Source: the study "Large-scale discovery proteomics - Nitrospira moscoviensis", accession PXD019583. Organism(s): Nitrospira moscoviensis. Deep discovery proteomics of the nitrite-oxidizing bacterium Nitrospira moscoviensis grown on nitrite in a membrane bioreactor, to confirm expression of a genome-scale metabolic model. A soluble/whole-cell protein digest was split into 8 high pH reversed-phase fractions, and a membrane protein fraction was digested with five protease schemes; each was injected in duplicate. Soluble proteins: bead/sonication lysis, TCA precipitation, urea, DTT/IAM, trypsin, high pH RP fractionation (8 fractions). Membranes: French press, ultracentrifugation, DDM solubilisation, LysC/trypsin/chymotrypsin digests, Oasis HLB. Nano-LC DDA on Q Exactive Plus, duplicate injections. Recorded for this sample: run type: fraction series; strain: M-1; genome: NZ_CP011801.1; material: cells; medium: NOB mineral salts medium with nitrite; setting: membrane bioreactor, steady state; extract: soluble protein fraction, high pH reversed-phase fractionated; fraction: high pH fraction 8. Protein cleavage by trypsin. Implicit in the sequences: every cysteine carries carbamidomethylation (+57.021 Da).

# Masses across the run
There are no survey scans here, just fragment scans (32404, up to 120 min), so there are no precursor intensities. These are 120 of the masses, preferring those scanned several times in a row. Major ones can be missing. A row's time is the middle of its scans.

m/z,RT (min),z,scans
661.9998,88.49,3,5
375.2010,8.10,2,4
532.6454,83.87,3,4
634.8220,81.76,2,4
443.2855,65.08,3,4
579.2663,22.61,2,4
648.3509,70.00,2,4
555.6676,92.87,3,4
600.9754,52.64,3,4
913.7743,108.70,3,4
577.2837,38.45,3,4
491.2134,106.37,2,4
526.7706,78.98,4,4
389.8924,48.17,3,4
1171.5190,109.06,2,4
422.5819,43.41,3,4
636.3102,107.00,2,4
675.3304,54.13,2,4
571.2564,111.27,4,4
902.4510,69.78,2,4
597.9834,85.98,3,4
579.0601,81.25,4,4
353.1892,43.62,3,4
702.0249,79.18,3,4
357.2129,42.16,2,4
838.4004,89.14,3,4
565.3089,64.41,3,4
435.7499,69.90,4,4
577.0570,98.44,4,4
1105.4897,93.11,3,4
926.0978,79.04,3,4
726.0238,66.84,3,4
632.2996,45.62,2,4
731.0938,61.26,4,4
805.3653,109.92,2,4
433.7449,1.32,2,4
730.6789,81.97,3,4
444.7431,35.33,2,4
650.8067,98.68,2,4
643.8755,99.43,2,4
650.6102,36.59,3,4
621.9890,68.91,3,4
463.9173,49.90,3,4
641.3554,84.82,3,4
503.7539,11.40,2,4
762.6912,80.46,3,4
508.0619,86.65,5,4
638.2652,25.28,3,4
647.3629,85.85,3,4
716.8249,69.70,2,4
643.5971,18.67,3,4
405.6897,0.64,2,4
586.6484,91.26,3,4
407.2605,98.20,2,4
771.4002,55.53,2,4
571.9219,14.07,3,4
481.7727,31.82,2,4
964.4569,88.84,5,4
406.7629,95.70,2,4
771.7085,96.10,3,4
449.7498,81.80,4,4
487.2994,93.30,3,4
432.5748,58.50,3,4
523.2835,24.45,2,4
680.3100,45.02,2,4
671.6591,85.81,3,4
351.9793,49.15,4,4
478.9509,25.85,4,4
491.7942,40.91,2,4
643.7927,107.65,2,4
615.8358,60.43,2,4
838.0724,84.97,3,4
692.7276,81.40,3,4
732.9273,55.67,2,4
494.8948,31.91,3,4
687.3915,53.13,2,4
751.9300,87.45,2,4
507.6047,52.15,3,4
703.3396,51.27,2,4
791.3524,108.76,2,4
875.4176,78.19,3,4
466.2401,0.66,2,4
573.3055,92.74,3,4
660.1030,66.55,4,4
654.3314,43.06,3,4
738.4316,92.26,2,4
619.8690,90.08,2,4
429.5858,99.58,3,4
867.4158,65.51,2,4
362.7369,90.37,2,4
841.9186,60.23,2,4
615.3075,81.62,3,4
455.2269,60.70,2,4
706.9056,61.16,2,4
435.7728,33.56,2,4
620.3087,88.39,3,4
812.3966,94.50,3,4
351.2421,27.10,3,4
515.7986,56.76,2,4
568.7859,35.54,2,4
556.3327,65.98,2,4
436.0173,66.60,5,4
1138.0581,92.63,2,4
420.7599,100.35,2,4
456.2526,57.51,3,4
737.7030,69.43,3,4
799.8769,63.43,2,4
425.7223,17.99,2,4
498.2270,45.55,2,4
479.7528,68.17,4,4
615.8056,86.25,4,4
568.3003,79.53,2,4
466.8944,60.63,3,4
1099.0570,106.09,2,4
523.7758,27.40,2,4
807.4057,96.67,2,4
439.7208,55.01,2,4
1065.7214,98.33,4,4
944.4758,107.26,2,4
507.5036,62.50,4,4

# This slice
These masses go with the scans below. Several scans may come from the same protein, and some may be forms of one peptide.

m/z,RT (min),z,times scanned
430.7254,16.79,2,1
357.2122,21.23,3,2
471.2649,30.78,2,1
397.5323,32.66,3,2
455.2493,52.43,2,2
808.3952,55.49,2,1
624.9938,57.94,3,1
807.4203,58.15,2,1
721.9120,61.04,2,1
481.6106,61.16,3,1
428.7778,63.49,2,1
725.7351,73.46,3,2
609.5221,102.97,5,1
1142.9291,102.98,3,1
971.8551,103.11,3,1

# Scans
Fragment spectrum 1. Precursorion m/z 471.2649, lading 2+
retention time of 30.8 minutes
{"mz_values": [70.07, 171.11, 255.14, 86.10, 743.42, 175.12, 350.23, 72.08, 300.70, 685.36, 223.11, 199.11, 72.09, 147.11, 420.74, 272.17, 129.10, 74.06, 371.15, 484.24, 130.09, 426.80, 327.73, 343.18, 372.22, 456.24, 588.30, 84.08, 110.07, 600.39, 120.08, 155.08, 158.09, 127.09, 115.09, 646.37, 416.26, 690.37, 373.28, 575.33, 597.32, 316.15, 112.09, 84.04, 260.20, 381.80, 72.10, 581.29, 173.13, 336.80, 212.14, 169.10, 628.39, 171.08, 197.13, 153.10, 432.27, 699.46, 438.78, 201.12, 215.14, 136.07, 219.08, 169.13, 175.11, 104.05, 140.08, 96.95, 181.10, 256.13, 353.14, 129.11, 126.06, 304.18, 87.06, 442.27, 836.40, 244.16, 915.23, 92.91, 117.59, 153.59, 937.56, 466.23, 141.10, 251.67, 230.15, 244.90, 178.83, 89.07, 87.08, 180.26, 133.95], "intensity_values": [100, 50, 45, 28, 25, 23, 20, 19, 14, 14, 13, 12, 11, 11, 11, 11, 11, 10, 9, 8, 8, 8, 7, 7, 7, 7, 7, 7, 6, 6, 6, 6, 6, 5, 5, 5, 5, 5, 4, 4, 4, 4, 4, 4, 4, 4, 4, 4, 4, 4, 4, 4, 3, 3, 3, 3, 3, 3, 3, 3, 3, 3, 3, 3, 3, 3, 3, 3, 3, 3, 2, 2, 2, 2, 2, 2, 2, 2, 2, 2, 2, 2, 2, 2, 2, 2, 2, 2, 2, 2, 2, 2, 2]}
Peak labels:
immonium P: 70.07
a1: 74.06
immonium K-NH3: 84.08
immonium L/I: 86.10
y1-H2O: 129.10
y1-NH3: 130.09
y1: 147.11
a2: 171.11
b2-H2O: 181.10
b2: 199.11
PAS internal: 256.13
y2: 260.20
SDL internal: 316.15
PASD internal: 371.15
y7++: 372.22
y3: 373.28
y8++: 420.74
PASDL internal: 484.24
y5: 575.33
PPASDL internal: 581.29
PASDLL internal: 597.32
y6: 646.37
y7: 743.42
Candidate: TPPASDLLK (confidence 0.99)
Probable second peptide in the scan: FRKPVVPGDQLR (3+, m/z 471.28): y1 175.12, y3 416.26, b3 432.27, y5 588.30, b5 628.39, y6 685.36

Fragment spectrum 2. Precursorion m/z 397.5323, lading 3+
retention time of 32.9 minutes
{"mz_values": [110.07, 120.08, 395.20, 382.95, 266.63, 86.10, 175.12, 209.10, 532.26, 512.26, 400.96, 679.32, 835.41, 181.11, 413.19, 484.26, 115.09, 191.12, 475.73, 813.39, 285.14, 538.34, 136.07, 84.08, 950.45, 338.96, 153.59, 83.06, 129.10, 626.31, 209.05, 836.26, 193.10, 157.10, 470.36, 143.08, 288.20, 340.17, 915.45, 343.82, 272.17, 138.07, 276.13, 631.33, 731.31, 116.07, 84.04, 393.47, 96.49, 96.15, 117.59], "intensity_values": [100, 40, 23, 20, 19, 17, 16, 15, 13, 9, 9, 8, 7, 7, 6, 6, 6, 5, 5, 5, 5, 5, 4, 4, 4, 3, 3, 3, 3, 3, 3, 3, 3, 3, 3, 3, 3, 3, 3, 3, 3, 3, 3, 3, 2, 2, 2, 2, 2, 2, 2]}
Peak labels:
immonium H: 110.07
immonium F: 120.08
GV-CO internal: 129.10
immonium Y: 136.07
GV internal: 157.10
y1: 175.12
a2: 181.11
b2: 209.10
y4++: 266.63
AFG internal: 276.13
FH internal: 285.14
y5++: 340.17
y3: 395.20
b4: 413.19
a5: 484.26
b5: 512.26
y4: 532.26
y5: 679.32
y7: 835.41
Candidate: HAFGVFHGYR (confidence 0.99)

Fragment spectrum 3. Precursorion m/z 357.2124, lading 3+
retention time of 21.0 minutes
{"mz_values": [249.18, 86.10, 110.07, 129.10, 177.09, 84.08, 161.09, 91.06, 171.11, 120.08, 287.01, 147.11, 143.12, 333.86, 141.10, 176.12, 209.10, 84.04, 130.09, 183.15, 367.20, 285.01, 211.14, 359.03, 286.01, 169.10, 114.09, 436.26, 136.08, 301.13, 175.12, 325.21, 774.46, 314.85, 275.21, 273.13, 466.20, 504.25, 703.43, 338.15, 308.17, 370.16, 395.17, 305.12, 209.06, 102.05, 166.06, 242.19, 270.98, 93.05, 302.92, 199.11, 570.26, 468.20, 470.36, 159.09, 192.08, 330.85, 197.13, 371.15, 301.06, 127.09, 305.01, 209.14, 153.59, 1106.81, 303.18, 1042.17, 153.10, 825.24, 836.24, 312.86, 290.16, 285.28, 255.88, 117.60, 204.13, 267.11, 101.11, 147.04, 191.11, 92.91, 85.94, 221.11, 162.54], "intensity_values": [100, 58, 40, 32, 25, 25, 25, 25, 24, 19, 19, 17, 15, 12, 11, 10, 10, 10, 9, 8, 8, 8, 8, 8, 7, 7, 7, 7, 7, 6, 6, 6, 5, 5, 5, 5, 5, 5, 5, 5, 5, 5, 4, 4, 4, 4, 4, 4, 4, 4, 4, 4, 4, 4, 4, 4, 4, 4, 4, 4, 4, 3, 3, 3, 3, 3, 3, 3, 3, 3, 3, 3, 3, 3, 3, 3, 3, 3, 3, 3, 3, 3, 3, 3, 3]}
Against scan 1, the neutral mass is about 128.10 Da heavier. The peaks in common include that scan's b2 and y1. Moved by the same mass, divided by the ion's charge: scan 1's y5 to 703.43 (y6 here), y6 to 774.46 (y7 here), y7++ to 436.26 (y8++ here).
Peak labels:
immonium K-NH3: 84.08
immonium L/I: 86.10
immonium K: 101.11
y1-H2O: 129.10
y1-NH3: 130.09
y1: 147.11
a2: 171.11
b2: 199.11
y2: 275.21
b4: 367.20
y8++: 436.26
y6: 703.43
y7: 774.46
Candidate: TPPASDLLKK (confidence 0.99)

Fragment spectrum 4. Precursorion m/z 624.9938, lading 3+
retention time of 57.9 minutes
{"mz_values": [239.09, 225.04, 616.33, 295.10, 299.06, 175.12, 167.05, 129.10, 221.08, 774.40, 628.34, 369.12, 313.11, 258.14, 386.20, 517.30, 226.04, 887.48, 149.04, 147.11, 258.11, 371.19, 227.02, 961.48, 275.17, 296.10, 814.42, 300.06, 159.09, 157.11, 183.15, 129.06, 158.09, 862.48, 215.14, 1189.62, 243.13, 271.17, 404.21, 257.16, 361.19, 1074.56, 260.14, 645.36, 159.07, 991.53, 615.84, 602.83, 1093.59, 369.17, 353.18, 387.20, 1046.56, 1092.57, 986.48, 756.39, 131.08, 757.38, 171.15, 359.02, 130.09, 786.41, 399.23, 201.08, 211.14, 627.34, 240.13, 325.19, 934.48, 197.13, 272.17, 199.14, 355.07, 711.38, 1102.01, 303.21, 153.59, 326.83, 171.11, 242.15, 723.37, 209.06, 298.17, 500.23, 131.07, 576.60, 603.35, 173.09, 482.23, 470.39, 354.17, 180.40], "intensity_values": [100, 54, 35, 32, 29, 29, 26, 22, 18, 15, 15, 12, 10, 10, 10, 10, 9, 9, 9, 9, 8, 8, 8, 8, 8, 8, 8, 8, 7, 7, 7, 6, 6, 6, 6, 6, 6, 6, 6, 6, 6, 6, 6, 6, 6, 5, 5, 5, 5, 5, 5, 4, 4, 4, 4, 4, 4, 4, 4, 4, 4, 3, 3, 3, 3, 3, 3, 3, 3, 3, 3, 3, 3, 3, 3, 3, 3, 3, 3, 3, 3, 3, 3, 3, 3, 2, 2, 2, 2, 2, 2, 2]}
Peak labels:
y1-H2O: 129.10
y1-NH3: 130.09
y1: 147.11
y2-H2O: 257.16
y2-NH3: 258.14
b2: 260.14
y2: 275.17
b3: 361.19
y3-H2O: 386.20
y3: 404.21
y4: 517.30
y5-H2O: 627.34
y5-NH3: 628.34
y5: 645.36
b7-H2O: 711.38
y6-H2O: 756.39
y6-NH3: 757.38
y6: 774.40
y7: 887.48
b9: 986.48
Candidate: MKTPISAEQLEQIEQK (confidence 0.99)

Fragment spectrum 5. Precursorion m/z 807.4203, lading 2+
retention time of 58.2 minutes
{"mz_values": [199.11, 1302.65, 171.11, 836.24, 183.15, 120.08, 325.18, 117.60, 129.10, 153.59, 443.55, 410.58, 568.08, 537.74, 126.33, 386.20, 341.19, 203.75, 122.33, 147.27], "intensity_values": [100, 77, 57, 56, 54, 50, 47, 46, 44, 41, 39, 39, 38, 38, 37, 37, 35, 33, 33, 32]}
Peak labels:
y1-H2O: 129.10
a2: 171.11
b2: 199.11
y3-H2O: 386.20
y11: 1302.65
Candidate: TPISAEQLEQIEQK (confidence 0.60); or something else (confidence 0.40)

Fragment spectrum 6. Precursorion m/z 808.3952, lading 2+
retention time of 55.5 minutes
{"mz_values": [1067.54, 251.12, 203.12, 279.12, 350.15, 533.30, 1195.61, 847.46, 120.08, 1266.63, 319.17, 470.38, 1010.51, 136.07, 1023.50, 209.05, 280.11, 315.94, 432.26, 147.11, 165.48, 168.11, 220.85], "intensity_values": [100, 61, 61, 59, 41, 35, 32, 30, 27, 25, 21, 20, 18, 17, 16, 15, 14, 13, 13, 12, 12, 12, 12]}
Peak labels:
immonium F: 120.08
immonium Y: 136.07
a2: 251.12
b2: 279.12
y3: 319.17
b3: 350.15
y4: 432.26
y5: 533.30
y8: 847.46
y10: 1067.54
y11: 1195.61
y12: 1266.63
Candidate: FMAAQGYNTVTLGSR (confidence 0.99)

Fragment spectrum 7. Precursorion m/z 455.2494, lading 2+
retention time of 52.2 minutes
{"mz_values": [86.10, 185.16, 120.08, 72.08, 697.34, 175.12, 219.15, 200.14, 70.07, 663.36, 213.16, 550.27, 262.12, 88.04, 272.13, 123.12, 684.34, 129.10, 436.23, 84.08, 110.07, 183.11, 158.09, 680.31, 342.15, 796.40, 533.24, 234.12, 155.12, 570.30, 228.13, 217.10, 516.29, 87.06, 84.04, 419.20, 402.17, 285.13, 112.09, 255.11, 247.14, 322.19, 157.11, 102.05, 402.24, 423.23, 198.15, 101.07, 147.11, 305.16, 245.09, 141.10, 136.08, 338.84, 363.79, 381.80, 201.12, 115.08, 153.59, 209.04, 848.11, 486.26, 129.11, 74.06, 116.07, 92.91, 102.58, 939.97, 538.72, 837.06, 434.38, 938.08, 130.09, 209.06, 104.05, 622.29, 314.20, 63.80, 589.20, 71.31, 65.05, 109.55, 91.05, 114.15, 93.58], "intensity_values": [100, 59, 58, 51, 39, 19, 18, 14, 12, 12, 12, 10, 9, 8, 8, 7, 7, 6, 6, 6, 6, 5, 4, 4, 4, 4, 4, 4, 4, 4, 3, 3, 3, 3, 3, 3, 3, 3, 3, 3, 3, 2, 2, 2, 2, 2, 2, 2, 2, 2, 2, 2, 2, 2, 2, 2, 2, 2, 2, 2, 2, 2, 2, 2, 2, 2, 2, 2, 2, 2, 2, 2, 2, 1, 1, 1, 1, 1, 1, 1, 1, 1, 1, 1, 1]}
Peak labels:
immonium V: 72.08
immonium L/I: 86.10
immonium N: 87.06
immonium R-NH3: 112.09
immonium F: 120.08
immonium R: 129.11
y1-H2O: 157.11
y1-NH3: 158.09
y1: 175.12
a2: 185.16
b2: 213.16
VF-CO internal: 219.15
FN-CO internal: 234.12
VF internal: 247.14
FN internal: 262.12
y2-NH3: 272.13
y3-NH3: 419.20
y3: 436.23
y4-NH3: 533.24
y4: 550.27
y5-NH3: 680.31
y5: 697.34
Candidate: LVFNFNR (confidence 0.99)

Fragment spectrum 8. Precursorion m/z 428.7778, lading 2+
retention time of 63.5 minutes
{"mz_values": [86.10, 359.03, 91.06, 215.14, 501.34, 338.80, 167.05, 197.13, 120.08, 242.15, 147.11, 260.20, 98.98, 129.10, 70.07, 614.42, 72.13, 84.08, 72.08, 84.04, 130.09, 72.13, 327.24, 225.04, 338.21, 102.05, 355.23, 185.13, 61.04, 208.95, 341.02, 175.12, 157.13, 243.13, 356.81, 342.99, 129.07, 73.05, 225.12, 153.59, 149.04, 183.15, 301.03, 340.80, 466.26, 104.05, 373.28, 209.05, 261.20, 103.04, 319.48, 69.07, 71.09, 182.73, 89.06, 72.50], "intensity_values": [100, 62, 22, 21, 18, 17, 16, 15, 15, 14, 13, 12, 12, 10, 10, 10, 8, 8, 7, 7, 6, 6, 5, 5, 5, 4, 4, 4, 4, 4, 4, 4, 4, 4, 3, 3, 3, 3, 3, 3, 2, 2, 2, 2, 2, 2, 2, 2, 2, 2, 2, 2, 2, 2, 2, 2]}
Peak labels:
immonium E-H2O: 84.04
immonium K-NH3: 84.08
immonium L/I: 86.10
a1: 102.05
y1-H2O: 129.10
y1-NH3: 130.09
y1: 147.11
a2: 215.14
b2-H2O: 225.12
LAG internal: 242.15
b2: 243.13
y2: 260.20
b3-H2O: 338.21
LLAG internal: 355.23
y3: 373.28
b5-H2O: 466.26
y5: 501.34
y6: 614.42
Candidate: ELLAGLLK (confidence 0.99)

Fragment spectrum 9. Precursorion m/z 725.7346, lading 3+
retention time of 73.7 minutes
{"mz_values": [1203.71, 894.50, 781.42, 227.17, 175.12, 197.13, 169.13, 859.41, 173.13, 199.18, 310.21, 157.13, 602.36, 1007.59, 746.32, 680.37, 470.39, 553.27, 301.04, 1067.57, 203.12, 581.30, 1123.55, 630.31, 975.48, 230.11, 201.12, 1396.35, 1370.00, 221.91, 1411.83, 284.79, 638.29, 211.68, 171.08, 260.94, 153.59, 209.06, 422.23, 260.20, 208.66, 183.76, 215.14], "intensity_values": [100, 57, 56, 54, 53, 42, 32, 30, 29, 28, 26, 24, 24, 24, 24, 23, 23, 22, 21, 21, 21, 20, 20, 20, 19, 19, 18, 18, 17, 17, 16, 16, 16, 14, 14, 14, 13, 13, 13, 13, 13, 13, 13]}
Peak labels:
y1: 175.12
b2: 230.11
IPV internal: 310.21
y4: 581.30
y10++: 602.36
y5: 680.37
y6: 781.42
b8: 859.41
y7: 894.50
y8: 1007.59
y10: 1203.71
Candidate: TQKEGDSIIPVIITVYKDR (confidence 0.99)

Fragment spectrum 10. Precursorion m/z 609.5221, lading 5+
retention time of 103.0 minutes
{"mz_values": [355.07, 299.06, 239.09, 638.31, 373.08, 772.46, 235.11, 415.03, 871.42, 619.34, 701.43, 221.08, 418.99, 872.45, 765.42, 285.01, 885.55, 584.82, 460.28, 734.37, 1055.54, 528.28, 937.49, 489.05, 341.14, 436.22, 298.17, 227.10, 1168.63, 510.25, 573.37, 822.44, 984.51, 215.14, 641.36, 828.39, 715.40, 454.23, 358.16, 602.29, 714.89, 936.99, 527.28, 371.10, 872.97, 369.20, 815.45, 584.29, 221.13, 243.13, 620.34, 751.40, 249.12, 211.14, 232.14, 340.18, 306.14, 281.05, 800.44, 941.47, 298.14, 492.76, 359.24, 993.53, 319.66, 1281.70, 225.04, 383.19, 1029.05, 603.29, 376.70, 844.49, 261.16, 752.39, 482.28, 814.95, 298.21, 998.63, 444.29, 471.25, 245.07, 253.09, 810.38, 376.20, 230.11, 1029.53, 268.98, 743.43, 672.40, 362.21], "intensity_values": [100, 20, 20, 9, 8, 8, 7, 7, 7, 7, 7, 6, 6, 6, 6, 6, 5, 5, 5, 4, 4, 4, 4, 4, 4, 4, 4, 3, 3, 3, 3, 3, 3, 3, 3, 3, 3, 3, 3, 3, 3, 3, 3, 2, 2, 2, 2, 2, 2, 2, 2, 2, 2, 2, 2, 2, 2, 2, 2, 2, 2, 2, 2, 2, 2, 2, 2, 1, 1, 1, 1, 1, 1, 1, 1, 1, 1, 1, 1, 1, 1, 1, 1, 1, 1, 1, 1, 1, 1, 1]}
Peak labels:
y6: 800.44
y15++: 822.44
y16++: 872.97
y8-NH3: 937.49
y18++: 993.53
Candidate: MPVFFLPPEQLTTSTLSISGPLLDHFR (confidence 0.40); or something else (confidence 0.60)

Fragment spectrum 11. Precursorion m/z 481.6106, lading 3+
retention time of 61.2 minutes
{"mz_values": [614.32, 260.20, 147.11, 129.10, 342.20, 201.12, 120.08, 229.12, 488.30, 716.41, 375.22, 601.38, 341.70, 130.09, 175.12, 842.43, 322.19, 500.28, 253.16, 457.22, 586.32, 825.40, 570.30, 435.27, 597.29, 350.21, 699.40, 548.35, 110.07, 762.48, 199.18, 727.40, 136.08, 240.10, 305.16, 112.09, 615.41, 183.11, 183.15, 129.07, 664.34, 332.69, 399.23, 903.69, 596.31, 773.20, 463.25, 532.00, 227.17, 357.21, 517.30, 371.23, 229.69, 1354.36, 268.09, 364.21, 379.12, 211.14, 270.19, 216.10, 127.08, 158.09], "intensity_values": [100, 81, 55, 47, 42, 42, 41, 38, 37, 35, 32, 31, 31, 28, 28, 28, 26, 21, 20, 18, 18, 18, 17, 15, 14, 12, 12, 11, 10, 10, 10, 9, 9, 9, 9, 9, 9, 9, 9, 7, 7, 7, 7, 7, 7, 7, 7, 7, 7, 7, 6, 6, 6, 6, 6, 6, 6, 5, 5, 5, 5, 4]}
Peak labels:
immonium R-NH3: 112.09
y1-H2O: 129.10
y1-NH3: 130.09
y1: 147.11
LL-CO internal: 199.18
LD-CO internal: 201.12
LL internal: 227.17
LD internal: 229.12
b2-NH3: 253.16
y2: 260.20
b2: 270.19
LDL internal: 342.20
y3-H2O: 357.21
b6++: 364.21
a3: 371.23
y3: 375.22
b3: 399.23
DLLD internal: 457.22
y4: 488.30
b4: 500.28
a5: 586.32
b5-H2O: 596.31
b5-NH3: 597.29
y5: 601.38
b5: 614.32
y6: 716.41
b6: 727.40
b7-NH3: 825.40
b7: 842.43
Candidate: LRETNLDLLDLK (confidence 0.99)

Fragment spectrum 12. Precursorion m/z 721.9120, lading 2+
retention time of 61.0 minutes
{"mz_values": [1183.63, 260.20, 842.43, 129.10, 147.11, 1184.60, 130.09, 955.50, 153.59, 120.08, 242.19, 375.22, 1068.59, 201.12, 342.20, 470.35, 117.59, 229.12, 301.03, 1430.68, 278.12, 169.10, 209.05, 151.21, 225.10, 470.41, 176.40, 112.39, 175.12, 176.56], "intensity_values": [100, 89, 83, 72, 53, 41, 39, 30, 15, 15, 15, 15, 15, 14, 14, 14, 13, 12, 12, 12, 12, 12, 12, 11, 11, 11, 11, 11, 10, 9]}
Same neutral mass as scan 11, at another charge and at about the same time. Shared peaks include that scan's b7, y1, y2 and y3.
Peak labels:
y1-H2O: 129.10
y1-NH3: 130.09
y1: 147.11
LD-CO internal: 201.12
LD internal: 229.12
y2-H2O: 242.19
y2: 260.20
LDL internal: 342.20
y3: 375.22
b7: 842.43
b9: 1068.59
b10: 1183.63
Candidate: LRETNLDLLDLK (confidence 0.90)

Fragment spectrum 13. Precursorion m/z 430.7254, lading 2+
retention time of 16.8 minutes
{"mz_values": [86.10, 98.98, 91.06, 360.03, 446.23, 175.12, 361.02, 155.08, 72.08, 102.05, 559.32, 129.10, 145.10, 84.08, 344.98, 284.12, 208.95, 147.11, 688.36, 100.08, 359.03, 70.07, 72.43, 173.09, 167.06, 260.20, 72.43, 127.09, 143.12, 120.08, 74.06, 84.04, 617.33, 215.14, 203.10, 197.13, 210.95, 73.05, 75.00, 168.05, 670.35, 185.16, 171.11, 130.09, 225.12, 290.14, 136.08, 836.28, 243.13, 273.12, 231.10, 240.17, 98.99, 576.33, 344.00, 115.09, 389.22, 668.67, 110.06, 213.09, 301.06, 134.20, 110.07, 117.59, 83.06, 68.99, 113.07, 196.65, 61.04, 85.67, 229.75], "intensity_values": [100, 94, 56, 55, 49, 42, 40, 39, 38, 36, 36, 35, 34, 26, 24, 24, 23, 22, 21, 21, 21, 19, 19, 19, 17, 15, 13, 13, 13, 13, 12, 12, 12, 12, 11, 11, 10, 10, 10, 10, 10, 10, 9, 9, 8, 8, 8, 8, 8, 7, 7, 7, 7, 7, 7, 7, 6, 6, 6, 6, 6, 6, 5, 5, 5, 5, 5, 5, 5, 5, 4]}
Peak labels:
immonium V: 72.08
immonium T: 74.06
immonium E-H2O: 84.04
immonium L/I: 86.10
immonium E: 102.05
a2: 145.10
b2-H2O: 155.08
b2: 173.09
y1: 175.12
y2-NH3: 273.12
b3-H2O: 284.12
y2: 290.14
y3: 389.22
y4: 446.23
y5: 559.32
y6-H2O: 670.35
y6: 688.36
Candidate: ATELGVDR (confidence 0.99)

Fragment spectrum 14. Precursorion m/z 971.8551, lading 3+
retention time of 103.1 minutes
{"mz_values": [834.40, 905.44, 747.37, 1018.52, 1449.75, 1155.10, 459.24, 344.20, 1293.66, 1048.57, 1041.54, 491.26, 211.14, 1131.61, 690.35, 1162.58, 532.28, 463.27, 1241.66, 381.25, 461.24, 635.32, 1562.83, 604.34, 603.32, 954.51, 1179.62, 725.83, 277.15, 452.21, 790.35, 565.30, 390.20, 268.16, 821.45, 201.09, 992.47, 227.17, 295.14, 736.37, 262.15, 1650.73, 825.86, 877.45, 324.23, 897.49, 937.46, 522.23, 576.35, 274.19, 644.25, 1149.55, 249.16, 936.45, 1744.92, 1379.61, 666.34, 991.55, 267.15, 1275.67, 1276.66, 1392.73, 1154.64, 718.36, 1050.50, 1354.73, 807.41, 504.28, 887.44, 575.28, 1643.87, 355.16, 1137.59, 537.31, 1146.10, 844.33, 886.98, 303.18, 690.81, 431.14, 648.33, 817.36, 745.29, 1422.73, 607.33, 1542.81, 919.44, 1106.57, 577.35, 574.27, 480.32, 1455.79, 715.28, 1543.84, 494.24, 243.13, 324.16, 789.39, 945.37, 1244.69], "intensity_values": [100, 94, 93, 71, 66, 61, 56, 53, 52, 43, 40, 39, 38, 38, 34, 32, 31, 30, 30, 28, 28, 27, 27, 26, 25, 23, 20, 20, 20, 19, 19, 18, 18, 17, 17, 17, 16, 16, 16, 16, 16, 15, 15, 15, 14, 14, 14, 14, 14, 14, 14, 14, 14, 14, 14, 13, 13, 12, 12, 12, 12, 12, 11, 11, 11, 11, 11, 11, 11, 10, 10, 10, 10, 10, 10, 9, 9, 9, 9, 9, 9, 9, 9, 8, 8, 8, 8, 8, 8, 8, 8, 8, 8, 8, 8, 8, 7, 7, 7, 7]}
Peak labels:
GPL internal: 268.16
PPE internal: 324.16
PLL internal: 324.23
b3: 344.20
PEQ internal: 355.16
GPLL internal: 381.25
PPEQ internal: 452.21
y3: 459.24
a4: 463.27
b4: 491.26
PPEQL internal: 565.30
y4: 574.27
y4 isotope: 575.28
a5: 576.35
b5: 604.34
PPEQLT internal: 666.34
y7: 897.49
y8: 954.51
y9: 1041.54
y20++: 1106.57
y10-NH3: 1137.59
y21-H2O++: 1146.10
y10: 1154.64
y21++: 1155.10
y11: 1241.66
y23-NH3++: 1276.66
y12: 1354.73
y13: 1455.79
y14: 1542.81
y15: 1643.87
y16: 1744.92
Candidate: PVFFLPPEQLTTSTLSISGPLLDHFR at M+1 (confidence 0.99)

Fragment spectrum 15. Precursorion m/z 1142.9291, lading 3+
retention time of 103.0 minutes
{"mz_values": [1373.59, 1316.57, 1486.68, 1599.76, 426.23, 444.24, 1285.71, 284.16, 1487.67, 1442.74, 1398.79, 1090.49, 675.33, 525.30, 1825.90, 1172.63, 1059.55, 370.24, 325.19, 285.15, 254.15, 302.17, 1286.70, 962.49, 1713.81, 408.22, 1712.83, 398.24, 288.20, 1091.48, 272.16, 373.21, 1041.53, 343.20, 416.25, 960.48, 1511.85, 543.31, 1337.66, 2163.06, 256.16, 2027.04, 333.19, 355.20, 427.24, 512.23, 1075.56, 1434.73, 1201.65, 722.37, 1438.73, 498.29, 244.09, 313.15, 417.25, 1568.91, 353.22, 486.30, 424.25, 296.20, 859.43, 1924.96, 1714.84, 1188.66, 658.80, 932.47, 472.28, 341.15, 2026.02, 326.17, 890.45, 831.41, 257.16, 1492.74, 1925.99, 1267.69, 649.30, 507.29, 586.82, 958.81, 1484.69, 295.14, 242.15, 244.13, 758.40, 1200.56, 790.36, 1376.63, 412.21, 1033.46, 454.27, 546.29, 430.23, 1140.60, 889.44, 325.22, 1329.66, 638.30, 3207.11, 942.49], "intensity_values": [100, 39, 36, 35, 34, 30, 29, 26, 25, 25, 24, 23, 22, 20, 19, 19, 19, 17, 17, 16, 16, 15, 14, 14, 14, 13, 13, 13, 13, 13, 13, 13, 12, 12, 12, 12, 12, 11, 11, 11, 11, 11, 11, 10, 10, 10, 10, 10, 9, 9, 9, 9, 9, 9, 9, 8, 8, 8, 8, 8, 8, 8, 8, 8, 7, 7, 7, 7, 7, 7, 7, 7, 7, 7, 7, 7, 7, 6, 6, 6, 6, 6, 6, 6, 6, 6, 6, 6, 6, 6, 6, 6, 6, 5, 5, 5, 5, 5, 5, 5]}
Peak labels:
AAV internal: 242.15
EGG internal: 244.09
SLA-H2O internal: 254.15
LAA internal: 256.16
SLA internal: 272.16
b3-H2O: 284.16
y2: 288.20
b3: 302.17
PVE internal: 326.17
GPEG internal: 341.15
SLAA internal: 343.20
b4-H2O: 355.20
b4: 373.21
a5: 416.25
y3: 417.25
b5-H2O: 426.23
b5: 444.24
PVEAD internal: 512.23
b6-H2O: 525.30
b6: 543.31
y4: 546.29
y11++: 658.80
y5: 675.33
y6: 790.36
y8: 1033.46
y9: 1090.49
b24-H2O++: 1188.66
y11: 1316.57
y24++: 1337.66
y12: 1373.59
y26++: 1442.74
y13: 1486.68
y14: 1599.76
y15: 1712.83
y16: 1825.90
y18: 2026.02
y18 isotope: 2027.04
Candidate: TSLAAVPLPVEADHTVLLLIGPEGGWDEEELR (confidence 0.99)

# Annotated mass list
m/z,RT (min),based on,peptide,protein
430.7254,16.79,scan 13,ATELGVDR,Ribosomal RNA small subunit methyltransferase E (A0A0K2GD58)
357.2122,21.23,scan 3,TPPASDLLKK,rplK
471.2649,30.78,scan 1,TPPASDLLK,rplK
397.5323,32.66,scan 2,HAFGVFHGYR,AMP nucleosidase (A0A0K2GIH1)
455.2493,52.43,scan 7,LVFNFNR,AMP nucleosidase (A0A0K2GIH1)
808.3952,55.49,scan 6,FMAAQGYNTVTLGSR,Ribosomal RNA small subunit methyltransferase E (A0A0K2GD58)
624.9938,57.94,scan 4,MKTPISAEQLEQIEQK,AMP nucleosidase (A0A0K2GIH1)
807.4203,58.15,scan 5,TPISAEQLEQIEQK (uncertain),"AMP nucleosidase (A0A0K2GIH1), if the peptide is right"
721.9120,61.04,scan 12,LRETNLDLLDLK,AMP nucleosidase (A0A0K2GIH1)
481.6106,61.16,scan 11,LRETNLDLLDLK,AMP nucleosidase (A0A0K2GIH1)
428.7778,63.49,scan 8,ELLAGLLK,AMP nucleosidase (A0A0K2GIH1)
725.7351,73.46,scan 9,TQKEGDSIIPVIITVYKDR,rplK
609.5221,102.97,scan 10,MPVFFLPPEQLTTSTLSISGPLLDHFR (only a guess),"Ribosomal RNA small subunit methyltransferase E (A0A0K2GD58), if the peptide is right"
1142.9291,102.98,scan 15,TSLAAVPLPVEADHTVLLLIGPEGGWDEEELR,Ribosomal RNA small subunit methyltransferase E (A0A0K2GD58)
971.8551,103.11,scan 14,PVFFLPPEQLTTSTLSISGPLLDHFR at M+1,Ribosomal RNA small subunit methyltransferase E (A0A0K2GD58)

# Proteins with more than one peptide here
- Scans 1, 3 and 9: 3 peptides of Large ribosomal subunit protein uL11 (rplK, A0A0K2G9T3). These scans cover residues 46-64 and 72-81 of its 141 residues.
- Scans 2, 4, 7, 8, 11 and 12: 5 peptides of AMP nucleosidase (NITMOv2_4287, A0A0K2GIH1). These scans cover residues 43-62, 73-82, 283-298 and 329-335 of its 351 residues. Scan 5 may belong here too.
- Scans 6, 13, 14 and 15: 4 peptides of Ribosomal RNA small subunit methyltransferase E (NITMOv2_2478, A0A0K2GD58). These scans cover residues 2-27, 96-103 and 175-221 of its 244 residues. Scan 10 may belong here too.